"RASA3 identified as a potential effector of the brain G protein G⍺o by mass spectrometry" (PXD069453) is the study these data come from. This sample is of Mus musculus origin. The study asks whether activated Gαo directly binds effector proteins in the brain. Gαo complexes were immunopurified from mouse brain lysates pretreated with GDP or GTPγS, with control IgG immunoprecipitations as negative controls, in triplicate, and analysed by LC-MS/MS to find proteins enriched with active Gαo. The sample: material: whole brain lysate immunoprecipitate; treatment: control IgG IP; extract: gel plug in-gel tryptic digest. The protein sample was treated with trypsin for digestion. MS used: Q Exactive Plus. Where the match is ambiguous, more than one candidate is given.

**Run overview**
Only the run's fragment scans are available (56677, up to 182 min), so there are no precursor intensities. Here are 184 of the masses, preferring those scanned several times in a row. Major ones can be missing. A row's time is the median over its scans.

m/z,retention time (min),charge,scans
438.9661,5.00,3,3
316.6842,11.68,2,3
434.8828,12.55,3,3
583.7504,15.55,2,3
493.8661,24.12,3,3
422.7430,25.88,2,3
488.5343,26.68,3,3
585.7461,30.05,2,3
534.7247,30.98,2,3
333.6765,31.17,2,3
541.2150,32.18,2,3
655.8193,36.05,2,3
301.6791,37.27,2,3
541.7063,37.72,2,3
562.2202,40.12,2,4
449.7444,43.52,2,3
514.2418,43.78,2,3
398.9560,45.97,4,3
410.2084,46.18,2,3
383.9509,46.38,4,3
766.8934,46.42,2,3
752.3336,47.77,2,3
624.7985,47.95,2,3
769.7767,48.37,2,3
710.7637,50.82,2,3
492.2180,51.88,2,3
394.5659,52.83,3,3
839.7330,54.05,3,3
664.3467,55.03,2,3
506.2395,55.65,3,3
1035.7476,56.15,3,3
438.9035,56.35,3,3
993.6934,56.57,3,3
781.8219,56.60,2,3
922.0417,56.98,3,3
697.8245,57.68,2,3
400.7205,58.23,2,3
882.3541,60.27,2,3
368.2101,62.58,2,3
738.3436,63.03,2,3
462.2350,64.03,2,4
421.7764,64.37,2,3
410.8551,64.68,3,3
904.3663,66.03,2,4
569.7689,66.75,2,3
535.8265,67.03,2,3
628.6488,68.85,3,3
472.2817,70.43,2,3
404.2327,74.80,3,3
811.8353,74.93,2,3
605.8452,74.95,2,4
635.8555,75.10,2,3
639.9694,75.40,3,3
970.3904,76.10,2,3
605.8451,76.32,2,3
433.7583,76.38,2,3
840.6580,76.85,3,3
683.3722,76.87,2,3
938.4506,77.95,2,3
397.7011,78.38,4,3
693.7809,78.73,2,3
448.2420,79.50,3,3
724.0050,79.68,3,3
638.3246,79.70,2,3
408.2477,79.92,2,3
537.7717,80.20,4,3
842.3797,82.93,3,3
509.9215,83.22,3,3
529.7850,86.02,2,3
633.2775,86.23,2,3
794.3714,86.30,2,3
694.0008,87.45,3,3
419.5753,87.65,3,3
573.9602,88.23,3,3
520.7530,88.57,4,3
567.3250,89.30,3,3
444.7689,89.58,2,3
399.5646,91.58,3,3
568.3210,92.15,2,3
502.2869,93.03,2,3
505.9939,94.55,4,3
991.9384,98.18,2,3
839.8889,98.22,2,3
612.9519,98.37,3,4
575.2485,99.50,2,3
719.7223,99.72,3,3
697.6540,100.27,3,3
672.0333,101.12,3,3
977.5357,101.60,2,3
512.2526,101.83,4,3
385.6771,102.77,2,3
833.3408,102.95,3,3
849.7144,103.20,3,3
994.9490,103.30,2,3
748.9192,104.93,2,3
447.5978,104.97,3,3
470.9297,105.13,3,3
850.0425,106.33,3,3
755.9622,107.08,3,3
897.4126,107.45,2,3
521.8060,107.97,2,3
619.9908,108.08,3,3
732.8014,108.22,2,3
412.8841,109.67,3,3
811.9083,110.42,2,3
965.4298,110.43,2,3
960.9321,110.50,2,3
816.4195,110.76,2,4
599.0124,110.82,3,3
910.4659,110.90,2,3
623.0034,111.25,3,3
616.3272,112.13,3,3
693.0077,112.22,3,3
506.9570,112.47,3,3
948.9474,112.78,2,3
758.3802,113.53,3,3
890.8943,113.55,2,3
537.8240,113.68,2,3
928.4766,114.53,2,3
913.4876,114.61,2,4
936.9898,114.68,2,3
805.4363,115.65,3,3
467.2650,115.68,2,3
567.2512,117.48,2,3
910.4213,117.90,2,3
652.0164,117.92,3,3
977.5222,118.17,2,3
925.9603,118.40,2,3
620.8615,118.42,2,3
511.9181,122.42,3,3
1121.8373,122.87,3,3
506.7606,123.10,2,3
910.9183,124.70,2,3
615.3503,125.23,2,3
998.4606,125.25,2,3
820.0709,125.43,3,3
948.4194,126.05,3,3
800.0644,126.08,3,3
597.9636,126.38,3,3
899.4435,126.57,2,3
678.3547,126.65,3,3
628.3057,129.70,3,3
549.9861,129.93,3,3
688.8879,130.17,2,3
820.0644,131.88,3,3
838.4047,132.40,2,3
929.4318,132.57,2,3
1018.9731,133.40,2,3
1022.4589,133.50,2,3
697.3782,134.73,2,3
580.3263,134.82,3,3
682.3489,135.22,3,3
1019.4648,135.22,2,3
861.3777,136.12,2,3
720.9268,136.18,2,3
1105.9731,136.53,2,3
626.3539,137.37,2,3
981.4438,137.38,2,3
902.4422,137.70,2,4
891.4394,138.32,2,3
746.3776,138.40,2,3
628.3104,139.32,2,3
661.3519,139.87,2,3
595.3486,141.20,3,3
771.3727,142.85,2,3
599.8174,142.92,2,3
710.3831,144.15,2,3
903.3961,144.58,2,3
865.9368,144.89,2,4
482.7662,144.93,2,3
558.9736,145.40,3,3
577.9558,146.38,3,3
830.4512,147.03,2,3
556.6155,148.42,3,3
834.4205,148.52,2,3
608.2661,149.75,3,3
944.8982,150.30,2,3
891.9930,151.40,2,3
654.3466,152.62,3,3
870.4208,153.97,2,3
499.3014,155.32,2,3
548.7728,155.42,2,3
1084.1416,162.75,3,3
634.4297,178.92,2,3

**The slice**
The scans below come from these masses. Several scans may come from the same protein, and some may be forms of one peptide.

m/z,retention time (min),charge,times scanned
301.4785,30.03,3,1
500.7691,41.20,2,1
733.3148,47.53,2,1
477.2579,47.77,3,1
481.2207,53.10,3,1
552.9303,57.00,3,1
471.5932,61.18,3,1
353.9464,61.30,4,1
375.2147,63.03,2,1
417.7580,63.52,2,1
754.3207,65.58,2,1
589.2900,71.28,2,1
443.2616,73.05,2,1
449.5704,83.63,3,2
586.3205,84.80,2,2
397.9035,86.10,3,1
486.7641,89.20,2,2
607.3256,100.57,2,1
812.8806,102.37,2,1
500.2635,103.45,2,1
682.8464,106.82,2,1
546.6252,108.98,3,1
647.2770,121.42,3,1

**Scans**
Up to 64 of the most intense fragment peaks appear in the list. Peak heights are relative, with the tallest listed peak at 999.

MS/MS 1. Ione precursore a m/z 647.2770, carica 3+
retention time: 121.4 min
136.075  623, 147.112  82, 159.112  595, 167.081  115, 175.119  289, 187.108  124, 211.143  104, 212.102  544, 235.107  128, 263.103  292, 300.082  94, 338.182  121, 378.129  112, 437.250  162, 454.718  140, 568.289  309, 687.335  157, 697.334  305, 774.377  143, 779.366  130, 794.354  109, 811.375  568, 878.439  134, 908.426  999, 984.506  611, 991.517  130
Assignment: FDYAFDDSAPNEMVYR
Conf.: secure, 99%
Also possible: none
Source protein: Kinesin-like protein KIF2A (Kif2a, P28740)
Matched peaks: 175.119 (y(1)), 338.182 (y(2)), 437.250 (y(3)), 568.289 (y(4)), 697.334 (y(5)), 811.375 (y(6)), 908.426 (y(7)), 454.718 (y(7)++), 263.103 (b(2)), 794.354 (y(6)-NH3), 235.107 (a(2)), 212.102 (internal PN), 378.129 (internal FDD), 136.075 (imm Y)

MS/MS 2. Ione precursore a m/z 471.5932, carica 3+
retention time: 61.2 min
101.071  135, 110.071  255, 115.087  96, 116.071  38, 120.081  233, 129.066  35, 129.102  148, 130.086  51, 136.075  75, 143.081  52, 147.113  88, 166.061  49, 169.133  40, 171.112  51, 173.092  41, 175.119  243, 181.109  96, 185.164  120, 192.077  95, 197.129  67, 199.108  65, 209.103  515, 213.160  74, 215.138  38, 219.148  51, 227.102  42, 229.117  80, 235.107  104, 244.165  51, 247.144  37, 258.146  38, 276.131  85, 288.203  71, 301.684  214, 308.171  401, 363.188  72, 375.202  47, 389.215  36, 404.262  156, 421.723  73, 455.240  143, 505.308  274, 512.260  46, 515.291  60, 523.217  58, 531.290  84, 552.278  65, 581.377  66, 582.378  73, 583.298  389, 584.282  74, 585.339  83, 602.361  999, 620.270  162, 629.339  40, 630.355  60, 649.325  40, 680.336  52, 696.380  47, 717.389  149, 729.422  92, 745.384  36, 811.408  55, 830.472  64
Assignment: AHVFQIDPTTKR
Conf.: secure, 99%
Also possible: none
Source protein: Homer protein homolog 3 (Homer3, Q99JP6)
Matched peaks: 175.119 (y(1)), 404.262 (y(3)), 505.308 (y(4)), 602.361 (y(5)), 301.684 (y(5)++), 717.389 (y(6)), 830.472 (y(7)), 209.103 (b(2)), 308.171 (b(3)), 455.240 (b(4)), 583.298 (b(5)), 696.380 (b(6)), 811.408 (b(7)), 585.339 (y(5)-NH3), 181.109 (a(2)), 171.112 (internal PT-CO), 199.108 (internal PT), 219.148 (internal VF-CO), 229.117 (internal ID), 247.144 (internal VF), 375.202 (internal VFQ), 389.215 (internal FQI), 512.260 (internal HVFQ), 101.071 (imm Q), 110.071 (imm H), 120.081 (imm F)

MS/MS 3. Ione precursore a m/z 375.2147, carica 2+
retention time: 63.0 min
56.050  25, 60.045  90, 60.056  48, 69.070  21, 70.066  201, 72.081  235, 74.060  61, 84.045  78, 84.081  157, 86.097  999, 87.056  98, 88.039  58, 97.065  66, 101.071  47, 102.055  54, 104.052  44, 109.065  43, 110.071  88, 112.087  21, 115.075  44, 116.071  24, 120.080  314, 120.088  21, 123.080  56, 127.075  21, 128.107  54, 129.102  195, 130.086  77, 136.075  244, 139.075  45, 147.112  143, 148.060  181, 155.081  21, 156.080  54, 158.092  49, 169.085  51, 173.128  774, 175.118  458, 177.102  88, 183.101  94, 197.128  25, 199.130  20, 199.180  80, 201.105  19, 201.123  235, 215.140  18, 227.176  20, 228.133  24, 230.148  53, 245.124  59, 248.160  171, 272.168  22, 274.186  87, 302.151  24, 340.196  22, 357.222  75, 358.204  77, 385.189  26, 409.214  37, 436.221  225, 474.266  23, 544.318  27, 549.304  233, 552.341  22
Assignment: SLIGMTK
Conf.: probable, 95%
Also possible: none
Source protein: Sorting nexin-1 (Snx1, Q9WV80)
Matched peaks: 147.112 (y(1)), 248.160 (y(2)), 436.221 (y(4)), 549.304 (y(5)), 201.123 (b(2)), 129.102 (y(1)-H2O), 130.086 (y(1)-NH3), 230.148 (y(2)-H2O), 60.045 (a(1)), 173.128 (a(2)), 199.180 (internal LI-CO), 227.176 (internal LI), 302.151 (internal IGM), 74.060 (imm T), 84.081 (imm K-NH3), 86.097 (imm L/I), 104.052 (imm M)

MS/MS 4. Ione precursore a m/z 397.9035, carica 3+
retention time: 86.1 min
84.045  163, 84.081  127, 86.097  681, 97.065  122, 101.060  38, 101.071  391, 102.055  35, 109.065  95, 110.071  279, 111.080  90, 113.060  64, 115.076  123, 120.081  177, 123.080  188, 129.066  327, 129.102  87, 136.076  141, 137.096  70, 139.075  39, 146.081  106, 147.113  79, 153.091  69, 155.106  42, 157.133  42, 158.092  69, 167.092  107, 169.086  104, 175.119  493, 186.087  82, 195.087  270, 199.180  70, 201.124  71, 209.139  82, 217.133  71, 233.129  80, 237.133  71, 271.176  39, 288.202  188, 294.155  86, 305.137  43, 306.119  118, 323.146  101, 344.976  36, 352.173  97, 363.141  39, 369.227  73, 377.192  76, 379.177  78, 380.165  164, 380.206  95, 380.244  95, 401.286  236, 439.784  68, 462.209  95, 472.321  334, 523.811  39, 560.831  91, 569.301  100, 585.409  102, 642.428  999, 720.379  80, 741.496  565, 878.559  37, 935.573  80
Assignment: AGQGHVGLALLR
Conf.: secure, 99%
Also possible: none
Source protein: Iron-sulfur cluster assembly factor IBA57, mitochondrial (Iba57, Q8CAK1)
Matched peaks: 175.119 (y(1)), 288.202 (y(2)), 401.286 (y(3)), 472.321 (y(4)), 585.409 (y(5)), 642.428 (y(6)), 741.496 (y(7)), 878.559 (y(8)), 439.784 (y(8)++), 935.573 (y(9)), 560.831 (y(11)++), 129.066 (b(2)), 720.379 (b(8)), 158.092 (y(1)-NH3), 271.176 (y(2)-NH3), 523.811 (y(10)-NH3++), 101.071 (a(2)), 167.092 (internal GH-CO), 186.087 (internal GQ), 195.087 (internal GH), 209.139 (internal HV-CO), 237.133 (internal HV), 294.155 (internal GHV), 323.146 (internal QGH), 380.165 (internal GQGH), 84.045 (imm Q-NH3), 86.097 (imm L/I), 110.071 (imm H)

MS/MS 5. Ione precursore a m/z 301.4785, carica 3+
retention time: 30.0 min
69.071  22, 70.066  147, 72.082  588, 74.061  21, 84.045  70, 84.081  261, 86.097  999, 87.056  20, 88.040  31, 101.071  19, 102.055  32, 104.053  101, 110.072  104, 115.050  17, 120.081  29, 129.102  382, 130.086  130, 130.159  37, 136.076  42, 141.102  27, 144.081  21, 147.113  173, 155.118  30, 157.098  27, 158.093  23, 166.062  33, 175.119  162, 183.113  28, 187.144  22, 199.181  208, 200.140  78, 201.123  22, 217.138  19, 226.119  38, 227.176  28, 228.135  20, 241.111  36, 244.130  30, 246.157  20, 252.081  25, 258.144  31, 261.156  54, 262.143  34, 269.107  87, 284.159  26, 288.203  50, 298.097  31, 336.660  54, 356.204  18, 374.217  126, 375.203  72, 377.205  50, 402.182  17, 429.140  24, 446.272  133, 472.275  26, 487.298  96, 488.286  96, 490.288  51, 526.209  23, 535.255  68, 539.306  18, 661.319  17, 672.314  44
Assignment: VMHC(cam)LDK
Conf.: secure, 98%
Also possible: none
Source protein: Cullin-3 (Cul3, Q9JLV5)
Matched peaks: 147.113 (y(1)), 74.061 (y(1)++), 262.143 (y(2)), 535.255 (y(4)), 672.314 (y(5)), 336.660 (y(5)++), 402.182 (y(6)++), 129.102 (y(1)-H2O), 130.086 (y(1)-NH3), 244.130 (y(2)-H2O), 241.111 (internal MH-CO), 269.107 (internal MH), 298.097 (internal HC(cam)), 429.140 (internal MHC(cam)), 526.209 (internal HC(cam)LD), 72.082 (imm V), 84.081 (imm K-NH3), 86.097 (imm L/I), 88.040 (imm D), 104.053 (imm M), 110.072 (imm H)

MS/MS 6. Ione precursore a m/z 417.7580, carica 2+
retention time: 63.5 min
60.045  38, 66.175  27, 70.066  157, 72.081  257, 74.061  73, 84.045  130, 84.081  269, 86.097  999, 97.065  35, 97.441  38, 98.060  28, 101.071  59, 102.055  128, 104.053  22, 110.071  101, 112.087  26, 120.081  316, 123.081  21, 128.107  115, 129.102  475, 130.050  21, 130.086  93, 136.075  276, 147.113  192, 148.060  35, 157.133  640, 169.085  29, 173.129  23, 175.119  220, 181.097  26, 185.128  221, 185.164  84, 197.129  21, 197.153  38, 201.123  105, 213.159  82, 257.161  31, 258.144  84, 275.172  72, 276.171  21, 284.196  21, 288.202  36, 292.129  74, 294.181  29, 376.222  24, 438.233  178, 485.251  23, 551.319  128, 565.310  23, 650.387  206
Assignment: AIVLYQK
Conf.: secure, 99%
Also possible: none
Source protein: Islet cell autoantigen 1 (Ica1, P97411)
Matched peaks: 147.113 (y(1)), 275.172 (y(2)), 438.233 (y(3)), 551.319 (y(4)), 650.387 (y(5)), 185.128 (b(2)), 284.196 (b(3)), 129.102 (y(1)-H2O), 130.086 (y(1)-NH3), 257.161 (y(2)-H2O), 258.144 (y(2)-NH3), 157.133 (a(2)), 185.164 (internal IV-CO), 213.159 (internal IV), 292.129 (internal YQ), 376.222 (internal VLY), 72.081 (imm V), 84.045 (imm Q-NH3), 84.081 (imm K-NH3), 86.097 (imm L/I), 101.071 (imm Q), 136.075 (imm Y)

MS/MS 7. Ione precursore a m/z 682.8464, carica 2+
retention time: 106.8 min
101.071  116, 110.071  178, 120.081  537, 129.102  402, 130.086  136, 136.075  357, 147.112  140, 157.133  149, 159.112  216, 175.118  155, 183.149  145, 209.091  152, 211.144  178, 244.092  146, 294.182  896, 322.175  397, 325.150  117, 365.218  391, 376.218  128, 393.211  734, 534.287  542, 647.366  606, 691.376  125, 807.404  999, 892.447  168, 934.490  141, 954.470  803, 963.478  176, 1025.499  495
Assignment: EPLAFC(cam)LGTSAAK
Conf.: secure, 99%
Also possible: none
Source protein: Long-chain fatty acid transport protein 1 (Slc27a1, Q60714)
Matched peaks: 147.112 (y(1)), 376.218 (y(4)), 534.287 (y(6)), 647.366 (y(7)), 807.404 (y(8)), 954.470 (y(9)), 1025.499 (y(10)), 129.102 (y(1)-H2O), 130.086 (y(1)-NH3), 209.091 (b(2)-H2O), 322.175 (b(3)-H2O), 393.211 (b(4)-H2O), 183.149 (internal PL-CO), 211.144 (internal PL), 120.081 (imm F)

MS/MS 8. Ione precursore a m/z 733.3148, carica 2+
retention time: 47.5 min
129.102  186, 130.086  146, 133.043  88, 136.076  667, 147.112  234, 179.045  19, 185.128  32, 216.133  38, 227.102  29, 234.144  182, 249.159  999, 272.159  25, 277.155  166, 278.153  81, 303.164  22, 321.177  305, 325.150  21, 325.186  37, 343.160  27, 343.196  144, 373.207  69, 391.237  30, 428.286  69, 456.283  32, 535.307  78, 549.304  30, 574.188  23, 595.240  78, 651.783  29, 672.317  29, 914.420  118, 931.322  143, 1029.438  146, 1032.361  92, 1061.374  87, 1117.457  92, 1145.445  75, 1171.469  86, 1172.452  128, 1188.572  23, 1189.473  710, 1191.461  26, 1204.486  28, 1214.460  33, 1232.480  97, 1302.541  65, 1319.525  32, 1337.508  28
Assignment: not identified

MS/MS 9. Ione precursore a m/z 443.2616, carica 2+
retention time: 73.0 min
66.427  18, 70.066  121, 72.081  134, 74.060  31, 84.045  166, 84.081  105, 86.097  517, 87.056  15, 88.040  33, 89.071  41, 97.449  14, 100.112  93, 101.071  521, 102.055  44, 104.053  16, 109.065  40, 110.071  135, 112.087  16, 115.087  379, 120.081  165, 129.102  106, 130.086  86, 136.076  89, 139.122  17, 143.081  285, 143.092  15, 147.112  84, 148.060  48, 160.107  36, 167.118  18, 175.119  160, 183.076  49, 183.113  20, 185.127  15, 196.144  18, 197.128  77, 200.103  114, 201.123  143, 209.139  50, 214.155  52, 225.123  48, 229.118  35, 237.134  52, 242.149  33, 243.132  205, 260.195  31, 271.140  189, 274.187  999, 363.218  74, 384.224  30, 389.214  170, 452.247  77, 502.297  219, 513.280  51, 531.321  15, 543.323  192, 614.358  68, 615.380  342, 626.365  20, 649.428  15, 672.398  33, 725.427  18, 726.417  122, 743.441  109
Assignment: AAQLLDVR
Conf.: secure, 99%
Also possible: none
Source protein: Homer protein homolog 3 (Homer3, Q99JP6)
Matched peaks: 175.119 (y(1)), 274.187 (y(2)), 389.214 (y(3)), 502.297 (y(4)), 615.380 (y(5)), 743.441 (y(6)), 143.081 (b(2)), 271.140 (b(3)), 384.224 (b(4)), 725.427 (y(6)-H2O), 726.417 (y(6)-NH3), 363.218 (y(6)-H2O++), 115.087 (a(2)), 200.103 (internal AQ), 201.123 (internal LD-CO), 214.155 (internal QL-CO), 229.118 (internal LD), 242.149 (internal QL), 72.081 (imm V), 84.045 (imm Q-NH3), 86.097 (imm L/I), 88.040 (imm D), 101.071 (imm Q), 112.087 (imm R-NH3)

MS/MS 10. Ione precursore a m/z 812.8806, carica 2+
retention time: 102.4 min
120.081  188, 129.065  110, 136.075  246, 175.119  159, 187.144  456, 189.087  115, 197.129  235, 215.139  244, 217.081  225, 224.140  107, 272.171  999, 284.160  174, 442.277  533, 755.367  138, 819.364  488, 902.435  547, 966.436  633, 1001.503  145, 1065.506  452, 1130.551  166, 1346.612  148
Assignment: LTSEEVFDM(ox)DGIPR
Conf.: secure, 99%
Also possible: none
Source protein: Serine/threonine-protein phosphatase 2B catalytic subunit beta isoform (Ppp3cb, P48453)
Matched peaks: 175.119 (y(1)), 272.171 (y(2)), 442.277 (y(4)), 819.364 (y(7)), 966.436 (y(8)), 1065.506 (y(9)), 215.139 (b(2)), 755.367 (y(7)-CH4SO), 902.435 (y(8)-CH4SO), 1001.503 (y(9)-CH4SO), 1130.551 (y(10)-CH4SO), 197.129 (b(2)-H2O), 284.160 (b(3)-H2O), 187.144 (a(2)), 189.087 (internal TS), 217.081 (internal SE), 120.081 (imm F)

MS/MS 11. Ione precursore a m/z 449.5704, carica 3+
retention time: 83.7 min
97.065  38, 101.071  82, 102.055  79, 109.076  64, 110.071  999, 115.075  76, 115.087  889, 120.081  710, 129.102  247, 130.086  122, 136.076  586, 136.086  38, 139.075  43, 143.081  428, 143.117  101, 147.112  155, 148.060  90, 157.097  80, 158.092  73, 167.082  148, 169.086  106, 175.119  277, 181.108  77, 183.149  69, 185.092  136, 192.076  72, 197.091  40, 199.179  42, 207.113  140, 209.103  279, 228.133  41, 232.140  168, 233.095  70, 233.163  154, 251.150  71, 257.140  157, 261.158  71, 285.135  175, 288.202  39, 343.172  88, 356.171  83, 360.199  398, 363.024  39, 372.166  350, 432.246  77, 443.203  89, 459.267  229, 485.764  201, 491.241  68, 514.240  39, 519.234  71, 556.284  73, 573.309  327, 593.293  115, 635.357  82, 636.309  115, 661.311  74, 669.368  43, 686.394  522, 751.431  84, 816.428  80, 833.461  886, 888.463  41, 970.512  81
Assignment: AAYAHFLNVQGR
Conf.: secure, 99%
Also possible: none
Source protein: Iron-sulfur cluster assembly factor IBA57, mitochondrial (Iba57, Q8CAK1)
Matched peaks: 175.119 (y(1)), 232.140 (y(2)), 360.199 (y(3)), 459.267 (y(4)), 573.309 (y(5)), 686.394 (y(6)), 833.461 (y(7)), 970.512 (y(8)), 485.764 (y(8)++), 143.081 (b(2)), 514.240 (b(5)), 661.311 (b(6)), 158.092 (y(1)-NH3), 343.172 (y(3)-NH3), 556.284 (y(5)-NH3), 669.368 (y(6)-NH3), 816.428 (y(7)-NH3), 115.087 (a(2)), 181.108 (internal AH-CO), 209.103 (internal AH), 228.133 (internal LN), 233.163 (internal FL-CO), 257.140 (internal HF-CO), 261.158 (internal FL), 285.135 (internal HF), 356.171 (internal AHF), 372.166 (internal YAH), 443.203 (internal AYAH), 519.234 (internal YAHF), 101.071 (imm Q), 110.071 (imm H), 120.081 (imm F), 136.076 (imm Y)

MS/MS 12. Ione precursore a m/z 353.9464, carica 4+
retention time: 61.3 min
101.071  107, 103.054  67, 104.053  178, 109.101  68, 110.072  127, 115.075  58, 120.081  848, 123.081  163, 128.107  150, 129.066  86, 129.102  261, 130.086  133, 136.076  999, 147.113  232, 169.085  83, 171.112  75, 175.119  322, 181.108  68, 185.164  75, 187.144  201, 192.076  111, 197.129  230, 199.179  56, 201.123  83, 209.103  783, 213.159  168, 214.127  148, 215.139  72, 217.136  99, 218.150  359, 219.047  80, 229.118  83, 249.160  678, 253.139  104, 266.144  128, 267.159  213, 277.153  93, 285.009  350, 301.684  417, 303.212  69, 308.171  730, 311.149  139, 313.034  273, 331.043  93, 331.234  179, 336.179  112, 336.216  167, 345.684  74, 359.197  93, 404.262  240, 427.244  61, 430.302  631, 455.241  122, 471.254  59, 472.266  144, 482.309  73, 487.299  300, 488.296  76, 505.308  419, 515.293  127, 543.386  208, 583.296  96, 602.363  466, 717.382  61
The same neutral mass as scan 2, at another charge and at about the same time. Shared peaks include scan 2's b(4), b(5), y(1), y(3), y(4), y(5), y(5)++ and y(6).
Assignment: AHVFQIDPTTKR
Conf.: secure, 99%
Also possible: none
Source protein: Homer protein homolog 3 (Homer3, Q99JP6)
Matched peaks: 175.119 (y(1)), 303.212 (y(2)), 404.262 (y(3)), 505.308 (y(4)), 602.363 (y(5)), 301.684 (y(5)++), 717.382 (y(6)), 359.197 (y(6)++), 277.153 (y(9)++++), 209.103 (b(2)), 308.171 (b(3)), 455.241 (b(4)), 583.296 (b(5)), 487.299 (y(4)-H2O), 471.254 (y(8)-NH3++), 181.108 (a(2)), 427.244 (a(4)), 101.071 (imm Q), 110.072 (imm H), 120.081 (imm F)

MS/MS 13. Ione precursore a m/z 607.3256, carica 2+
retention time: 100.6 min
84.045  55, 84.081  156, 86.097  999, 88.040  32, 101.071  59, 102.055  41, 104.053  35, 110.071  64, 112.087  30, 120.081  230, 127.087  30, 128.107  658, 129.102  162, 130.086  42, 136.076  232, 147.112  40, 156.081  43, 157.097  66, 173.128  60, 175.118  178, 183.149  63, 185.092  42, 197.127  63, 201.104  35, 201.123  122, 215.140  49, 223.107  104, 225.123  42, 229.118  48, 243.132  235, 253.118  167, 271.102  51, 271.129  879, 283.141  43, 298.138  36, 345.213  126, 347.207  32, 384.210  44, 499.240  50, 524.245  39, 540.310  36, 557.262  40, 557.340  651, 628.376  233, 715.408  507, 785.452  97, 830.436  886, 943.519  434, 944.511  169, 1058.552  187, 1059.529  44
Assignment: (ac)-LDIDSAPITAR
Conf.: probable, 85%
Also possible: none
Source protein: Pyruvate kinase PKM (Pkm, P52480)
Matched peaks: 175.118 (y(1)), 347.207 (y(3)), 557.340 (y(5)), 628.376 (y(6)), 715.408 (y(7)), 830.436 (y(8)), 943.519 (y(9)), 1058.552 (y(10)), 271.129 (b(2)), 384.210 (b(3)), 499.240 (b(4)), 540.310 (y(5)-NH3), 253.118 (b(2)-H2O), 128.107 (a(1)), 243.132 (a(2)), 197.127 (internal IT-H2O), 201.123 (internal DI-CO), 215.140 (internal IT), 229.118 (internal DI), 86.097 (imm L/I), 88.040 (imm D), 112.087 (imm R-NH3)

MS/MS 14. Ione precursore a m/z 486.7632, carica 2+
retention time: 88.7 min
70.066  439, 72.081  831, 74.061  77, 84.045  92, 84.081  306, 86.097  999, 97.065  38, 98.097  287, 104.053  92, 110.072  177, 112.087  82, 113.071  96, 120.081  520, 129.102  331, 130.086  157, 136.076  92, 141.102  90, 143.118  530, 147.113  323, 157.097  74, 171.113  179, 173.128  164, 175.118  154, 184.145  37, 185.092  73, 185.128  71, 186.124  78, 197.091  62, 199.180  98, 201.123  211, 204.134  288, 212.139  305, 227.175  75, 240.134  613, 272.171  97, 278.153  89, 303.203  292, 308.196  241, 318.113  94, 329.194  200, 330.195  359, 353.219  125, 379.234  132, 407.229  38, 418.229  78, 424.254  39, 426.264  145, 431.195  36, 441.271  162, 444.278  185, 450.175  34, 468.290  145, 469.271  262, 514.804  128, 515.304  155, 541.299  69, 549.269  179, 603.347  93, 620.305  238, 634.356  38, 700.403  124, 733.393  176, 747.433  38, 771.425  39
Assignment: (+26)-VNLAMDVGK
Conf.: probable, 90%
Also possible: none
Source protein: Pyruvate kinase PKM (Pkm, P52480)
Matched peaks: 147.113 (y(1)), 204.134 (y(2)), 303.203 (y(3)), 418.229 (y(4)), 549.269 (y(5)), 620.305 (y(6)), 733.393 (y(7)), 240.134 (b(2)), 353.219 (b(3)), 424.254 (b(4)), 129.102 (y(1)-H2O), 130.086 (y(1)-NH3), 186.124 (y(2)-H2O), 407.229 (b(4)-NH3), 98.097 (a(1)), 212.139 (a(2)), 157.097 (internal VG), 185.128 (internal LA), 318.113 (internal AMD), 431.195 (internal LAMD), 72.081 (imm V), 84.081 (imm K-NH3), 86.097 (imm L/I), 104.053 (imm M)

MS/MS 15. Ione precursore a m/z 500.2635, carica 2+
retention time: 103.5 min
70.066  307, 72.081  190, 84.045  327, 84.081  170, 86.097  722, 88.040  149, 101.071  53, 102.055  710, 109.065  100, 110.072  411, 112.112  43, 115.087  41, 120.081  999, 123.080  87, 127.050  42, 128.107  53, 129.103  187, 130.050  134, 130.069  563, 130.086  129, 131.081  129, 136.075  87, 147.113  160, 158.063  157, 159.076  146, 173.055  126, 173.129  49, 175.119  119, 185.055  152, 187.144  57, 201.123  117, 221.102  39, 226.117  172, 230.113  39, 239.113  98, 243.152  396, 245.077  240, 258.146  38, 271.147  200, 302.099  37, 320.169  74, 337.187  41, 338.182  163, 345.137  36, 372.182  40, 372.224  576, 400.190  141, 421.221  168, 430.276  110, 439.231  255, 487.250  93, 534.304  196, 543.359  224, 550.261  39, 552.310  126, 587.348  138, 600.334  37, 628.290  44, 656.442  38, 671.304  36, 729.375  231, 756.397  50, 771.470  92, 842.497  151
Assignment: (+26)-MLEIDPQK
Conf.: probable, 90%
Also possible: none
Source protein: Acetyl-CoA acetyltransferase, mitochondrial (Acat1, Q8QZT1)
Matched peaks: 147.113 (y(1)), 372.224 (y(3)), 487.250 (y(4)), 600.334 (y(5)), 729.375 (y(6)), 158.063 (b(1)), 271.147 (b(2)), 400.190 (b(3)), 129.103 (y(1)-H2O), 130.086 (y(1)-NH3), 258.146 (y(2)-NH3), 130.069 (a(1)), 243.152 (a(2)), 70.066 (imm P), 84.045 (imm E-H2O), 84.081 (imm K-NH3), 86.097 (imm L/I), 88.040 (imm D), 101.071 (imm Q), 102.055 (imm E)

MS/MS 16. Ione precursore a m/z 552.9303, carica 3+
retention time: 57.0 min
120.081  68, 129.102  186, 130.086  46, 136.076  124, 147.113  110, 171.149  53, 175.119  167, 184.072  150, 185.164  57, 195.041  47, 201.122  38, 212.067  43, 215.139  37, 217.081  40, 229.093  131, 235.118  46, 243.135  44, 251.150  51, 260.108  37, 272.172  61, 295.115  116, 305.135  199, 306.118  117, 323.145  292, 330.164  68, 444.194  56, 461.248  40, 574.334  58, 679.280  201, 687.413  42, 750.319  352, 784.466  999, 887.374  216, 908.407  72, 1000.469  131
Assignment: NNSELVLHASEC(cam)QR
Conf.: probable, 90%
Also possible: none
Source protein: Trafficking protein particle complex subunit 9 (Trappc9, Q3U0M1)
Matched peaks: 175.119 (y(1)), 679.280 (y(5)), 750.319 (y(6)), 887.374 (y(7)), 444.194 (y(7)++), 1000.469 (y(8)), 229.093 (b(2)), 212.067 (b(2)-NH3), 330.164 (internal SEL)

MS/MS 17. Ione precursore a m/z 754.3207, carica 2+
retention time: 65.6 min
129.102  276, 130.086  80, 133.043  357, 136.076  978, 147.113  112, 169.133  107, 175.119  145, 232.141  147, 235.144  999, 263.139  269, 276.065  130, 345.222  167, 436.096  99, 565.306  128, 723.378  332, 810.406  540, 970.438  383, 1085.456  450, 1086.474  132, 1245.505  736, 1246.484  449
Assignment: YVC(cam)DC(cam)SGTGYLGR
Conf.: secure, 99%
Also possible: none
Source protein: Neurexin-1 (Nrxn1, Q9CS84)
Matched peaks: 175.119 (y(1)), 232.141 (y(2)), 345.222 (y(3)), 565.306 (y(5)), 723.378 (y(7)), 810.406 (y(8)), 970.438 (y(9)), 1085.456 (y(10)), 1245.505 (y(11)), 263.139 (b(2)), 235.144 (a(2)), 276.065 (internal C(cam)D), 436.096 (internal C(cam)DC(cam)), 133.043 (imm C(cam)), 136.076 (imm Y)

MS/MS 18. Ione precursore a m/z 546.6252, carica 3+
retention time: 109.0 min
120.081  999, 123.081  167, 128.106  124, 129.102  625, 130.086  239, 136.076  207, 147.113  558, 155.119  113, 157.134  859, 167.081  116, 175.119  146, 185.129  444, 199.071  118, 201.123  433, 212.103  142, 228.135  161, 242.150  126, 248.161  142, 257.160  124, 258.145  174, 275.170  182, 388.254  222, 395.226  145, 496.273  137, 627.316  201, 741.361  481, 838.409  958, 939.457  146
Assignment: AIINSTVTPNMTFTK
Conf.: secure, 99%
Also possible: none
Source protein: Homer protein homolog 3 (Homer3, Q99JP6)
Matched peaks: 147.113 (y(1)), 248.161 (y(2)), 395.226 (y(3)), 496.273 (y(4)), 627.316 (y(5)), 741.361 (y(6)), 838.409 (y(7)), 939.457 (y(8)), 185.129 (b(2)), 129.102 (y(1)-H2O), 130.086 (y(1)-NH3), 157.134 (a(2)), 201.123 (internal TV), 212.103 (internal PN), 228.135 (internal IN), 120.081 (imm F)

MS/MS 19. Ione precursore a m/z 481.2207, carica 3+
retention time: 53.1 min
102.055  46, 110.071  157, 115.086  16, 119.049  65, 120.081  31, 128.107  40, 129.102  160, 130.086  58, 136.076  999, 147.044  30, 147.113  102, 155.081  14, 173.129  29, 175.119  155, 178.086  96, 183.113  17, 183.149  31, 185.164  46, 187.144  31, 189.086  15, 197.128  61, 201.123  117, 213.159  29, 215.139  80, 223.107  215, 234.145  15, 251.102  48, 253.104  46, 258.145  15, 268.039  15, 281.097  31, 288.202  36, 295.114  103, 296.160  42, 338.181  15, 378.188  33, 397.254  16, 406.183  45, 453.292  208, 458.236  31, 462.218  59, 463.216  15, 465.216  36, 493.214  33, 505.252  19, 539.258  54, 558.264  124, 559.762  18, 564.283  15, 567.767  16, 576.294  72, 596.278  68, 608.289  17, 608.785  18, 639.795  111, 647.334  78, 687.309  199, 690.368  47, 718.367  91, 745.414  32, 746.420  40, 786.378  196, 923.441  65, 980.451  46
Assignment: YSGGPGHVEGYYR
Conf.: secure, 99%
Also possible: none
Source protein: Trafficking protein particle complex subunit 9 (Trappc9, Q3U0M1)
Matched peaks: 175.119 (y(1)), 338.181 (y(2)), 558.264 (y(4)), 687.309 (y(5)), 786.378 (y(6)), 923.441 (y(7)), 462.218 (y(7)++), 980.451 (y(8)), 539.258 (y(9)++), 567.767 (y(10)++), 596.278 (y(11)++), 639.795 (y(12)++), 251.102 (b(2)), 223.107 (a(2)), 155.081 (internal GP), 102.055 (imm E), 110.071 (imm H), 136.076 (imm Y)

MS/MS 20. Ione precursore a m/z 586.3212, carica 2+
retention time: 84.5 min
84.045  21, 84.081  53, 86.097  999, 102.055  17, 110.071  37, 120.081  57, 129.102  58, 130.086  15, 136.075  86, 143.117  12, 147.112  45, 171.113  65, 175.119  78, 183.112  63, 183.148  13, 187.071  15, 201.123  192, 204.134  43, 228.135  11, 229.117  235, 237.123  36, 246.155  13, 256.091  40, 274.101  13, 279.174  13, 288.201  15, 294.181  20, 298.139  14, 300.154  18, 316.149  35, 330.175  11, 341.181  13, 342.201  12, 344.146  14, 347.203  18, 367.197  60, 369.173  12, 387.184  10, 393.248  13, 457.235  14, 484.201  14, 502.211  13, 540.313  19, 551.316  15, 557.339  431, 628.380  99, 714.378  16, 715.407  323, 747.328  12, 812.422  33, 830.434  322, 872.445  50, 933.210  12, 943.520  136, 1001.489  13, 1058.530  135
Compared with scan 13, this peptide measures about 42.01 Da lighter. Recurring here: scan 13's y(1), y(3), y(5), y(6), y(7), y(8) and y(9). Moved by the same mass: that scan's b(2) to 229.117, b(3) to 342.201, b(4) to 457.235.
Assignment: LDIDSAPITAR
Conf.: secure, 99%
Also possible: none
Source protein: Pyruvate kinase PKM (Pkm, P52480)
Matched peaks: 175.119 (y(1)), 246.155 (y(2)), 347.203 (y(3)), 557.339 (y(5)), 279.174 (y(5)++), 628.380 (y(6)), 715.407 (y(7)), 830.434 (y(8)), 943.520 (y(9)), 229.117 (b(2)), 342.201 (b(3)), 457.235 (b(4)), 330.175 (y(3)-NH3), 540.313 (y(5)-NH3), 812.422 (y(8)-H2O), 201.123 (a(2)), 256.091 (internal DSA-H2O), 274.101 (internal DSA), 298.139 (internal IDS-H2O), 316.149 (internal IDS), 344.146 (internal DID), 387.184 (internal IDSA), 86.097 (imm L/I)

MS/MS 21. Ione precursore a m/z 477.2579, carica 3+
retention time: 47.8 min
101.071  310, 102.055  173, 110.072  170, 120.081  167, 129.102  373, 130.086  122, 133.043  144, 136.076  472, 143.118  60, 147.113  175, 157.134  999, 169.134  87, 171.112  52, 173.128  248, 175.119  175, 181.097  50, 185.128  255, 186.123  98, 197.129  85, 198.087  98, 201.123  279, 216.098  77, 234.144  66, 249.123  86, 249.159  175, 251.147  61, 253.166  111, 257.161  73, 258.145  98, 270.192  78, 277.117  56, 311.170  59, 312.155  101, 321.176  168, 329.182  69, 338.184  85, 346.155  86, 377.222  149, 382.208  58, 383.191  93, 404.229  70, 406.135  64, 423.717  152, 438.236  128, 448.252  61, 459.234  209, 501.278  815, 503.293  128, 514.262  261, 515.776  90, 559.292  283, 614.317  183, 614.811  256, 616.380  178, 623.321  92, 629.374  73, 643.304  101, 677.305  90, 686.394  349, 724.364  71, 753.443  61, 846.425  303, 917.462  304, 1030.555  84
Assignment: ALQSLAC(cam)GKPTQR
Conf.: secure, 99%
Also possible: none
Source protein: Cullin-3 (Cul3, Q9JLV5)
Matched peaks: 175.119 (y(1)), 404.229 (y(3)), 501.278 (y(4)), 629.374 (y(5)), 686.394 (y(6)), 846.425 (y(7)), 423.717 (y(7)++), 917.462 (y(8)), 459.234 (y(8)++), 1030.555 (y(9)), 515.776 (y(9)++), 559.292 (y(10)++), 623.321 (y(11)++), 185.128 (b(2)), 614.317 (y(11)-H2O++), 614.811 (y(11)-NH3++), 382.208 (b(4)-H2O), 383.191 (b(4)-NH3), 157.134 (a(2)), 173.128 (internal SL-CO), 186.123 (internal GK), 198.087 (internal QS-H2O), 201.123 (internal SL), 216.098 (internal QS), 311.170 (internal LQS-H2O), 329.182 (internal LQS), 346.155 (internal C(cam)GK), 101.071 (imm Q), 133.043 (imm C(cam))

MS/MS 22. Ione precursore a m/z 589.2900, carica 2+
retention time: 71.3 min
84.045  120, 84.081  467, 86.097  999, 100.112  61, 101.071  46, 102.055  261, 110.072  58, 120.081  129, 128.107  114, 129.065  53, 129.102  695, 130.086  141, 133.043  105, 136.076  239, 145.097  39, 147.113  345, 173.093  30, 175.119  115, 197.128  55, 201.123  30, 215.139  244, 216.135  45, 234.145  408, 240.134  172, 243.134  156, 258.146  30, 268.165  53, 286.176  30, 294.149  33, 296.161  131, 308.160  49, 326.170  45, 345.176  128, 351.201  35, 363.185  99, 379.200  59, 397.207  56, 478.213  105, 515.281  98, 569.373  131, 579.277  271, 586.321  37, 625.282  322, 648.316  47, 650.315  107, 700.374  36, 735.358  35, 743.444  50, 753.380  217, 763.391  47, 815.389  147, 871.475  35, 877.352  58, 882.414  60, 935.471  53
Assignment: (pyro)-QALEKFDESK
Conf.: secure, 99%
Also possible: none
Source protein: Endophilin-A1 (Sh3gl2, Q62420)
Matched peaks: 147.113 (y(1)), 234.145 (y(2)), 363.185 (y(3)), 478.213 (y(4)), 625.282 (y(5)), 753.380 (y(6)), 882.414 (y(7)), 296.161 (b(3)), 700.374 (b(6)), 815.389 (b(7)), 129.102 (y(1)-H2O), 130.086 (y(1)-NH3), 216.135 (y(2)-H2O), 345.176 (y(3)-H2O), 735.358 (y(6)-H2O), 84.045 (a(1)), 268.165 (a(3)), 215.139 (internal LE-CO), 240.134 (internal EK-H2O), 243.134 (internal LE), 258.146 (internal EK), 84.081 (imm K-NH3), 86.097 (imm L/I), 101.071 (imm Q), 102.055 (imm E), 120.081 (imm F)

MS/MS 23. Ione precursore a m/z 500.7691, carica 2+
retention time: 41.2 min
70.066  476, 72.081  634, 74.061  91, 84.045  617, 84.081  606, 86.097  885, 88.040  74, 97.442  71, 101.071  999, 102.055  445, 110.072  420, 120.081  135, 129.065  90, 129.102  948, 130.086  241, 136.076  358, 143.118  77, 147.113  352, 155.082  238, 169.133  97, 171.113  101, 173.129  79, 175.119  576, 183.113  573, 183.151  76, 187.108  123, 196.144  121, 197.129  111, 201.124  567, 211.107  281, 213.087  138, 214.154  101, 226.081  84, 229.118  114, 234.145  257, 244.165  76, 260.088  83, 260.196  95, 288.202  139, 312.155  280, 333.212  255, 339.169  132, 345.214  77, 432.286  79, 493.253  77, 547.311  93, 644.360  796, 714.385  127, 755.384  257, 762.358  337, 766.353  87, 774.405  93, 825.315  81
Assignment: EVQPDVVSK
Conf.: secure, 99%
Also possible: none
Source protein: Lipoyl synthase, mitochondrial (Lias, Q99M04)
Matched peaks: 147.113 (y(1)), 234.145 (y(2)), 333.212 (y(3)), 432.286 (y(4)), 547.311 (y(5)), 644.360 (y(6)), 229.118 (b(2)), 129.102 (y(1)-H2O), 130.086 (y(1)-NH3), 755.384 (y(7)-NH3), 211.107 (b(2)-H2O), 339.169 (b(3)-H2O), 102.055 (a(1)), 201.124 (a(2)), 312.155 (internal PDV), 70.066 (imm P), 72.081 (imm V), 84.045 (imm E-H2O), 84.081 (imm K-NH3), 88.040 (imm D), 101.071 (imm Q)

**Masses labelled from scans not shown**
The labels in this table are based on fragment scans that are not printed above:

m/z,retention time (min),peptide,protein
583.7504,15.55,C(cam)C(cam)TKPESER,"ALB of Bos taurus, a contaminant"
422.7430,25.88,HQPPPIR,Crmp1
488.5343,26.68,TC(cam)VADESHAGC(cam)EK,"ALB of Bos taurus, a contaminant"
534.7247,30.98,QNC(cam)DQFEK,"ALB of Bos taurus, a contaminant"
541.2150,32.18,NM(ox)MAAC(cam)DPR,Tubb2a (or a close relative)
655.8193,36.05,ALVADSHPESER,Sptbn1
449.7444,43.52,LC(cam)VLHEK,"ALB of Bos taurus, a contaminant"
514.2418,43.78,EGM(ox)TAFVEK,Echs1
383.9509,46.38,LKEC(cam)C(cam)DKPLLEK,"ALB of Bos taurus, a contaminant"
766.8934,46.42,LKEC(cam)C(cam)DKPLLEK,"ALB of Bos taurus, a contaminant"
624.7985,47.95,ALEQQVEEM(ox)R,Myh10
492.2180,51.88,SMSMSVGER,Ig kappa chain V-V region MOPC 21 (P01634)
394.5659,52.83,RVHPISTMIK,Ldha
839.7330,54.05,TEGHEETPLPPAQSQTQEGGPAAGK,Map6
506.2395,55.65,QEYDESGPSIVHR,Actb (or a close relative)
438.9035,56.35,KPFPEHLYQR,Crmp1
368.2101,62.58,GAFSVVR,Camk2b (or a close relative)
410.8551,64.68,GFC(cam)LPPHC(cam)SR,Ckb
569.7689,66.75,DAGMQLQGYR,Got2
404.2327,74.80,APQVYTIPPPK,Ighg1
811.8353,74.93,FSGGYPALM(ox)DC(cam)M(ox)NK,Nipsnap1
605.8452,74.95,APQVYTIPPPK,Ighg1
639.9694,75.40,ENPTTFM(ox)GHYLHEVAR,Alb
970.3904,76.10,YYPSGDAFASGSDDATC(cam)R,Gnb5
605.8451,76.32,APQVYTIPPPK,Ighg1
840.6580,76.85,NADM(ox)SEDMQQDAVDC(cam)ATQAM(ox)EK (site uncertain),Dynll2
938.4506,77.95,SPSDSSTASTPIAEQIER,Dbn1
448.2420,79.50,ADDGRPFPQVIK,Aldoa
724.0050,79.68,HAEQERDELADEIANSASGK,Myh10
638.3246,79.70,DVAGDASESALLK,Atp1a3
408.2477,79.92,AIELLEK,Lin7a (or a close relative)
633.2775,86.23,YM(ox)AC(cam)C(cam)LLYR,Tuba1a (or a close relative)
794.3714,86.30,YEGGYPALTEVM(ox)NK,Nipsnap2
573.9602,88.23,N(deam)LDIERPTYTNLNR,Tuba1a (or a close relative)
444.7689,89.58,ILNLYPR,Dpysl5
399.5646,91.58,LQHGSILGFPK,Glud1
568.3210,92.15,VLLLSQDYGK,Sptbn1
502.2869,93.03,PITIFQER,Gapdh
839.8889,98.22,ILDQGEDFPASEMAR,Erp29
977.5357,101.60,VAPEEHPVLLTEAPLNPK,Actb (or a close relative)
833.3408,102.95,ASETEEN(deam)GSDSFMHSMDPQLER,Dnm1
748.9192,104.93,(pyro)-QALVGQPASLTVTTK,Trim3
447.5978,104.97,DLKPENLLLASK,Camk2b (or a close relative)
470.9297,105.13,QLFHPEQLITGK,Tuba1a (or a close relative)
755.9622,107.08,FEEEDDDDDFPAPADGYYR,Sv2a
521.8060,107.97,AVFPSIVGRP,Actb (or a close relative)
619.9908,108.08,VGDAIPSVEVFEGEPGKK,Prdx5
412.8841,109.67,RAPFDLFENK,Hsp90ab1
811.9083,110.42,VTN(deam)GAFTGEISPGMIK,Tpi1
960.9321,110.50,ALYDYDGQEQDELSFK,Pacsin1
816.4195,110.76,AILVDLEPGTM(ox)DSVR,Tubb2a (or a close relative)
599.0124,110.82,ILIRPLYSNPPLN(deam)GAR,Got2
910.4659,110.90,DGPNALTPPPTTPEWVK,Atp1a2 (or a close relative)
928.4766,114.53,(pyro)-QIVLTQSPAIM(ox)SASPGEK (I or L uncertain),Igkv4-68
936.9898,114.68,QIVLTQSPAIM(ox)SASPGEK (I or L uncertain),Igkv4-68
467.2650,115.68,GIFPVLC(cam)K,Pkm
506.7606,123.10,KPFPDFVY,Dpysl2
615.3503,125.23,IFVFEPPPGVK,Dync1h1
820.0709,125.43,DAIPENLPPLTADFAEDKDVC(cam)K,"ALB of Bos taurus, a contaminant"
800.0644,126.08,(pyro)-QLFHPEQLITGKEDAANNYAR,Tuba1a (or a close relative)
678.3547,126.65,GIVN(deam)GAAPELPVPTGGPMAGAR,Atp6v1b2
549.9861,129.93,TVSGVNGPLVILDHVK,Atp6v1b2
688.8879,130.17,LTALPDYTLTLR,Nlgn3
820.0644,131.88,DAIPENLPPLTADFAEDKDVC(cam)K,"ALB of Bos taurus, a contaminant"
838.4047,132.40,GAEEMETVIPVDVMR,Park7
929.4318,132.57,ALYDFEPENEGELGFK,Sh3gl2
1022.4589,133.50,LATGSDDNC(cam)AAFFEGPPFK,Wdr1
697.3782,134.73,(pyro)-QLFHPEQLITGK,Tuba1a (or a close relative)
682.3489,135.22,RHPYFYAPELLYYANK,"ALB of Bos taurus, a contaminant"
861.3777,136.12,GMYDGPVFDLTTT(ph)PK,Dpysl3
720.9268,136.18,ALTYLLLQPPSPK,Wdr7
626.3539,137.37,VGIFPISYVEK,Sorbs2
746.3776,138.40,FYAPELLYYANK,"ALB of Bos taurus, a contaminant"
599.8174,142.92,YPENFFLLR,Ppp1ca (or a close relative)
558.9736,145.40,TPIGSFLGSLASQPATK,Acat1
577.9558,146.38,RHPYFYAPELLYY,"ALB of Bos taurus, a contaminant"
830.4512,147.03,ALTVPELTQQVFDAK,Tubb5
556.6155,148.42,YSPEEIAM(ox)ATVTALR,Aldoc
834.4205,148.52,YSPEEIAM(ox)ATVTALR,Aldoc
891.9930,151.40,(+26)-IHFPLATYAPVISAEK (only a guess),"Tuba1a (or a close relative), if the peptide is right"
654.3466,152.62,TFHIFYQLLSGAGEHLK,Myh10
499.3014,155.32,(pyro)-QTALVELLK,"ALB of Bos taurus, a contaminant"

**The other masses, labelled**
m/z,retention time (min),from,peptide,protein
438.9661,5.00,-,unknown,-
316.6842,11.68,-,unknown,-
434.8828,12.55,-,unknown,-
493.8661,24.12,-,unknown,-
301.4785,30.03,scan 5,VMHC(cam)LDK,Cul3
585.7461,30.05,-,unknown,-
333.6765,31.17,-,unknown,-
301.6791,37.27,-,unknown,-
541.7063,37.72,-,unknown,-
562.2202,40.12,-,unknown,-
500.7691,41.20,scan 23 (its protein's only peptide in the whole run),EVQPDVVSK,Lias (rests on one peptide)
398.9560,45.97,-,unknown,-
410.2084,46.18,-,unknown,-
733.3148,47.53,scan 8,unknown,-
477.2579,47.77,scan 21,ALQSLAC(cam)GKPTQR,Cul3
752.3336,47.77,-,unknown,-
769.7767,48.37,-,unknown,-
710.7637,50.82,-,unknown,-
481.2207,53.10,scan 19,YSGGPGHVEGYYR,Trappc9
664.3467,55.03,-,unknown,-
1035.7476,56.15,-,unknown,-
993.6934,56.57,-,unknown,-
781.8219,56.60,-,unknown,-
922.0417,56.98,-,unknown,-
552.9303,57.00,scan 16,NNSELVLHASEC(cam)QR,Trappc9
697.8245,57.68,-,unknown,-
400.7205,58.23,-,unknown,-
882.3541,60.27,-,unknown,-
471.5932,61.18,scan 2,AHVFQIDPTTKR,Homer3
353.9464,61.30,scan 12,AHVFQIDPTTKR,Homer3
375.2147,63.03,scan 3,SLIGMTK,Snx1
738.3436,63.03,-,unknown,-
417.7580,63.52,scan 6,AIVLYQK,Ica1
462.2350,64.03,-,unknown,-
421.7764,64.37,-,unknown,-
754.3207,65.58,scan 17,YVC(cam)DC(cam)SGTGYLGR,Nrxn1
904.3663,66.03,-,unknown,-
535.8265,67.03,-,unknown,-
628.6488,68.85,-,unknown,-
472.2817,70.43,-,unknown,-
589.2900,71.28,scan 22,(pyro)-QALEKFDESK,Sh3gl2
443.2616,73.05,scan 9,AAQLLDVR,Homer3
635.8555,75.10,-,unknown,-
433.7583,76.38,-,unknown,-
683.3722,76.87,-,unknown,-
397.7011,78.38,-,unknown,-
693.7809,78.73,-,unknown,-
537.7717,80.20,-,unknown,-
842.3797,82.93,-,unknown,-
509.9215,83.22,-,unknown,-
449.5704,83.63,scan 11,AAYAHFLNVQGR,Iba57
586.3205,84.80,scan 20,LDIDSAPITAR,Pkm
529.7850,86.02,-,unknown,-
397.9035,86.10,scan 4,AGQGHVGLALLR,Iba57
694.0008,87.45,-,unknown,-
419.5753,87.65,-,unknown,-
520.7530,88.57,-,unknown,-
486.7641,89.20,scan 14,(+26)-VNLAMDVGK,Pkm
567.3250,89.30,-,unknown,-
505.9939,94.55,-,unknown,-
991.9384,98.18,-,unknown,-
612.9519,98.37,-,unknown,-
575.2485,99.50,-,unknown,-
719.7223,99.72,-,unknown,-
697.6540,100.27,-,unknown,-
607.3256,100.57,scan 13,(ac)-LDIDSAPITAR,Pkm
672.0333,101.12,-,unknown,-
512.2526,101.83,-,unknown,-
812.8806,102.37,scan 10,LTSEEVFDM(ox)DGIPR,Ppp3cb
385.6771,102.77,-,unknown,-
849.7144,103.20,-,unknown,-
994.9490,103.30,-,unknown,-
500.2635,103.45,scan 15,(+26)-MLEIDPQK,Acat1
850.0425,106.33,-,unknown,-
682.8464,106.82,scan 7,EPLAFC(cam)LGTSAAK,Slc27a1
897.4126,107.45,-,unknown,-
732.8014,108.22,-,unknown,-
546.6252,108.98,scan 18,AIINSTVTPNMTFTK,Homer3
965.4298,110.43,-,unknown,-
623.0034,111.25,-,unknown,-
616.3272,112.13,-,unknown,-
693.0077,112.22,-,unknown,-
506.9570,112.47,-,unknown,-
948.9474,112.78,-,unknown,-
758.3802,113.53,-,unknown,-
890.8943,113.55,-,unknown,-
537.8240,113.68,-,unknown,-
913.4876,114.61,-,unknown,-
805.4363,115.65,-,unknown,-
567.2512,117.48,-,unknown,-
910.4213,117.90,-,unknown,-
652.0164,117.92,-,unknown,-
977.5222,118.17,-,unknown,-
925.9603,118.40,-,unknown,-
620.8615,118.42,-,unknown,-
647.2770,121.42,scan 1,FDYAFDDSAPNEMVYR,Kif2a
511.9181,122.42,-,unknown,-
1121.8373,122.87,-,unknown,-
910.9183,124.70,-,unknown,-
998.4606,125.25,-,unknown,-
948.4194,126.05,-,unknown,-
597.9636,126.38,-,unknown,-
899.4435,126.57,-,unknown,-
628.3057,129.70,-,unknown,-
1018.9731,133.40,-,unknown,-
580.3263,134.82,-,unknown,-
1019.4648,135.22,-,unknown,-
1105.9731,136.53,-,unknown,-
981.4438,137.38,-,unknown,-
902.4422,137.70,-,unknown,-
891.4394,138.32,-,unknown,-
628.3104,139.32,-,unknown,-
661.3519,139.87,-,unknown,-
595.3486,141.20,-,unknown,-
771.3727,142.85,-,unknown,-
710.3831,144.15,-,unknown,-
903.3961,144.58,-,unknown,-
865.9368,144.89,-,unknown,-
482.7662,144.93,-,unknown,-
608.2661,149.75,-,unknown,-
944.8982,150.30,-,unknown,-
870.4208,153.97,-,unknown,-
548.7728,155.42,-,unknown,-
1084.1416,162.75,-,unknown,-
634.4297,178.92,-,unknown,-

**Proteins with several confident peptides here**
- Scans 2, 9, 12 and 18: 3 peptides of Homer protein homolog 3 (Homer3, Q99JP6). These scans cover residues 14-25, 58-72 and 330-337 of its 356 residues.
- Scans 4 and 11: 2 peptides of Iron-sulfur cluster assembly factor IBA57, mitochondrial (Iba57, Q8CAK1). These scans cover residues 94-105 and 314-325 of its 358 residues.
- Scans 5 and 21: 2 peptides of Cullin-3 (Cul3, Q9JLV5). These scans cover residues 248-254 and 630-642 of its 768 residues.
- Scans 13, 14 and 20: 2 peptides of Pyruvate kinase PKM (Pkm, P52480). These scans cover residues 33-43 and 490-498 of its 531 residues.
- Scans 16 and 19: 2 peptides of Trafficking protein particle complex subunit 9 (Trappc9, Q3U0M1). These scans cover residues 862-874 and 924-937 of its 1148 residues.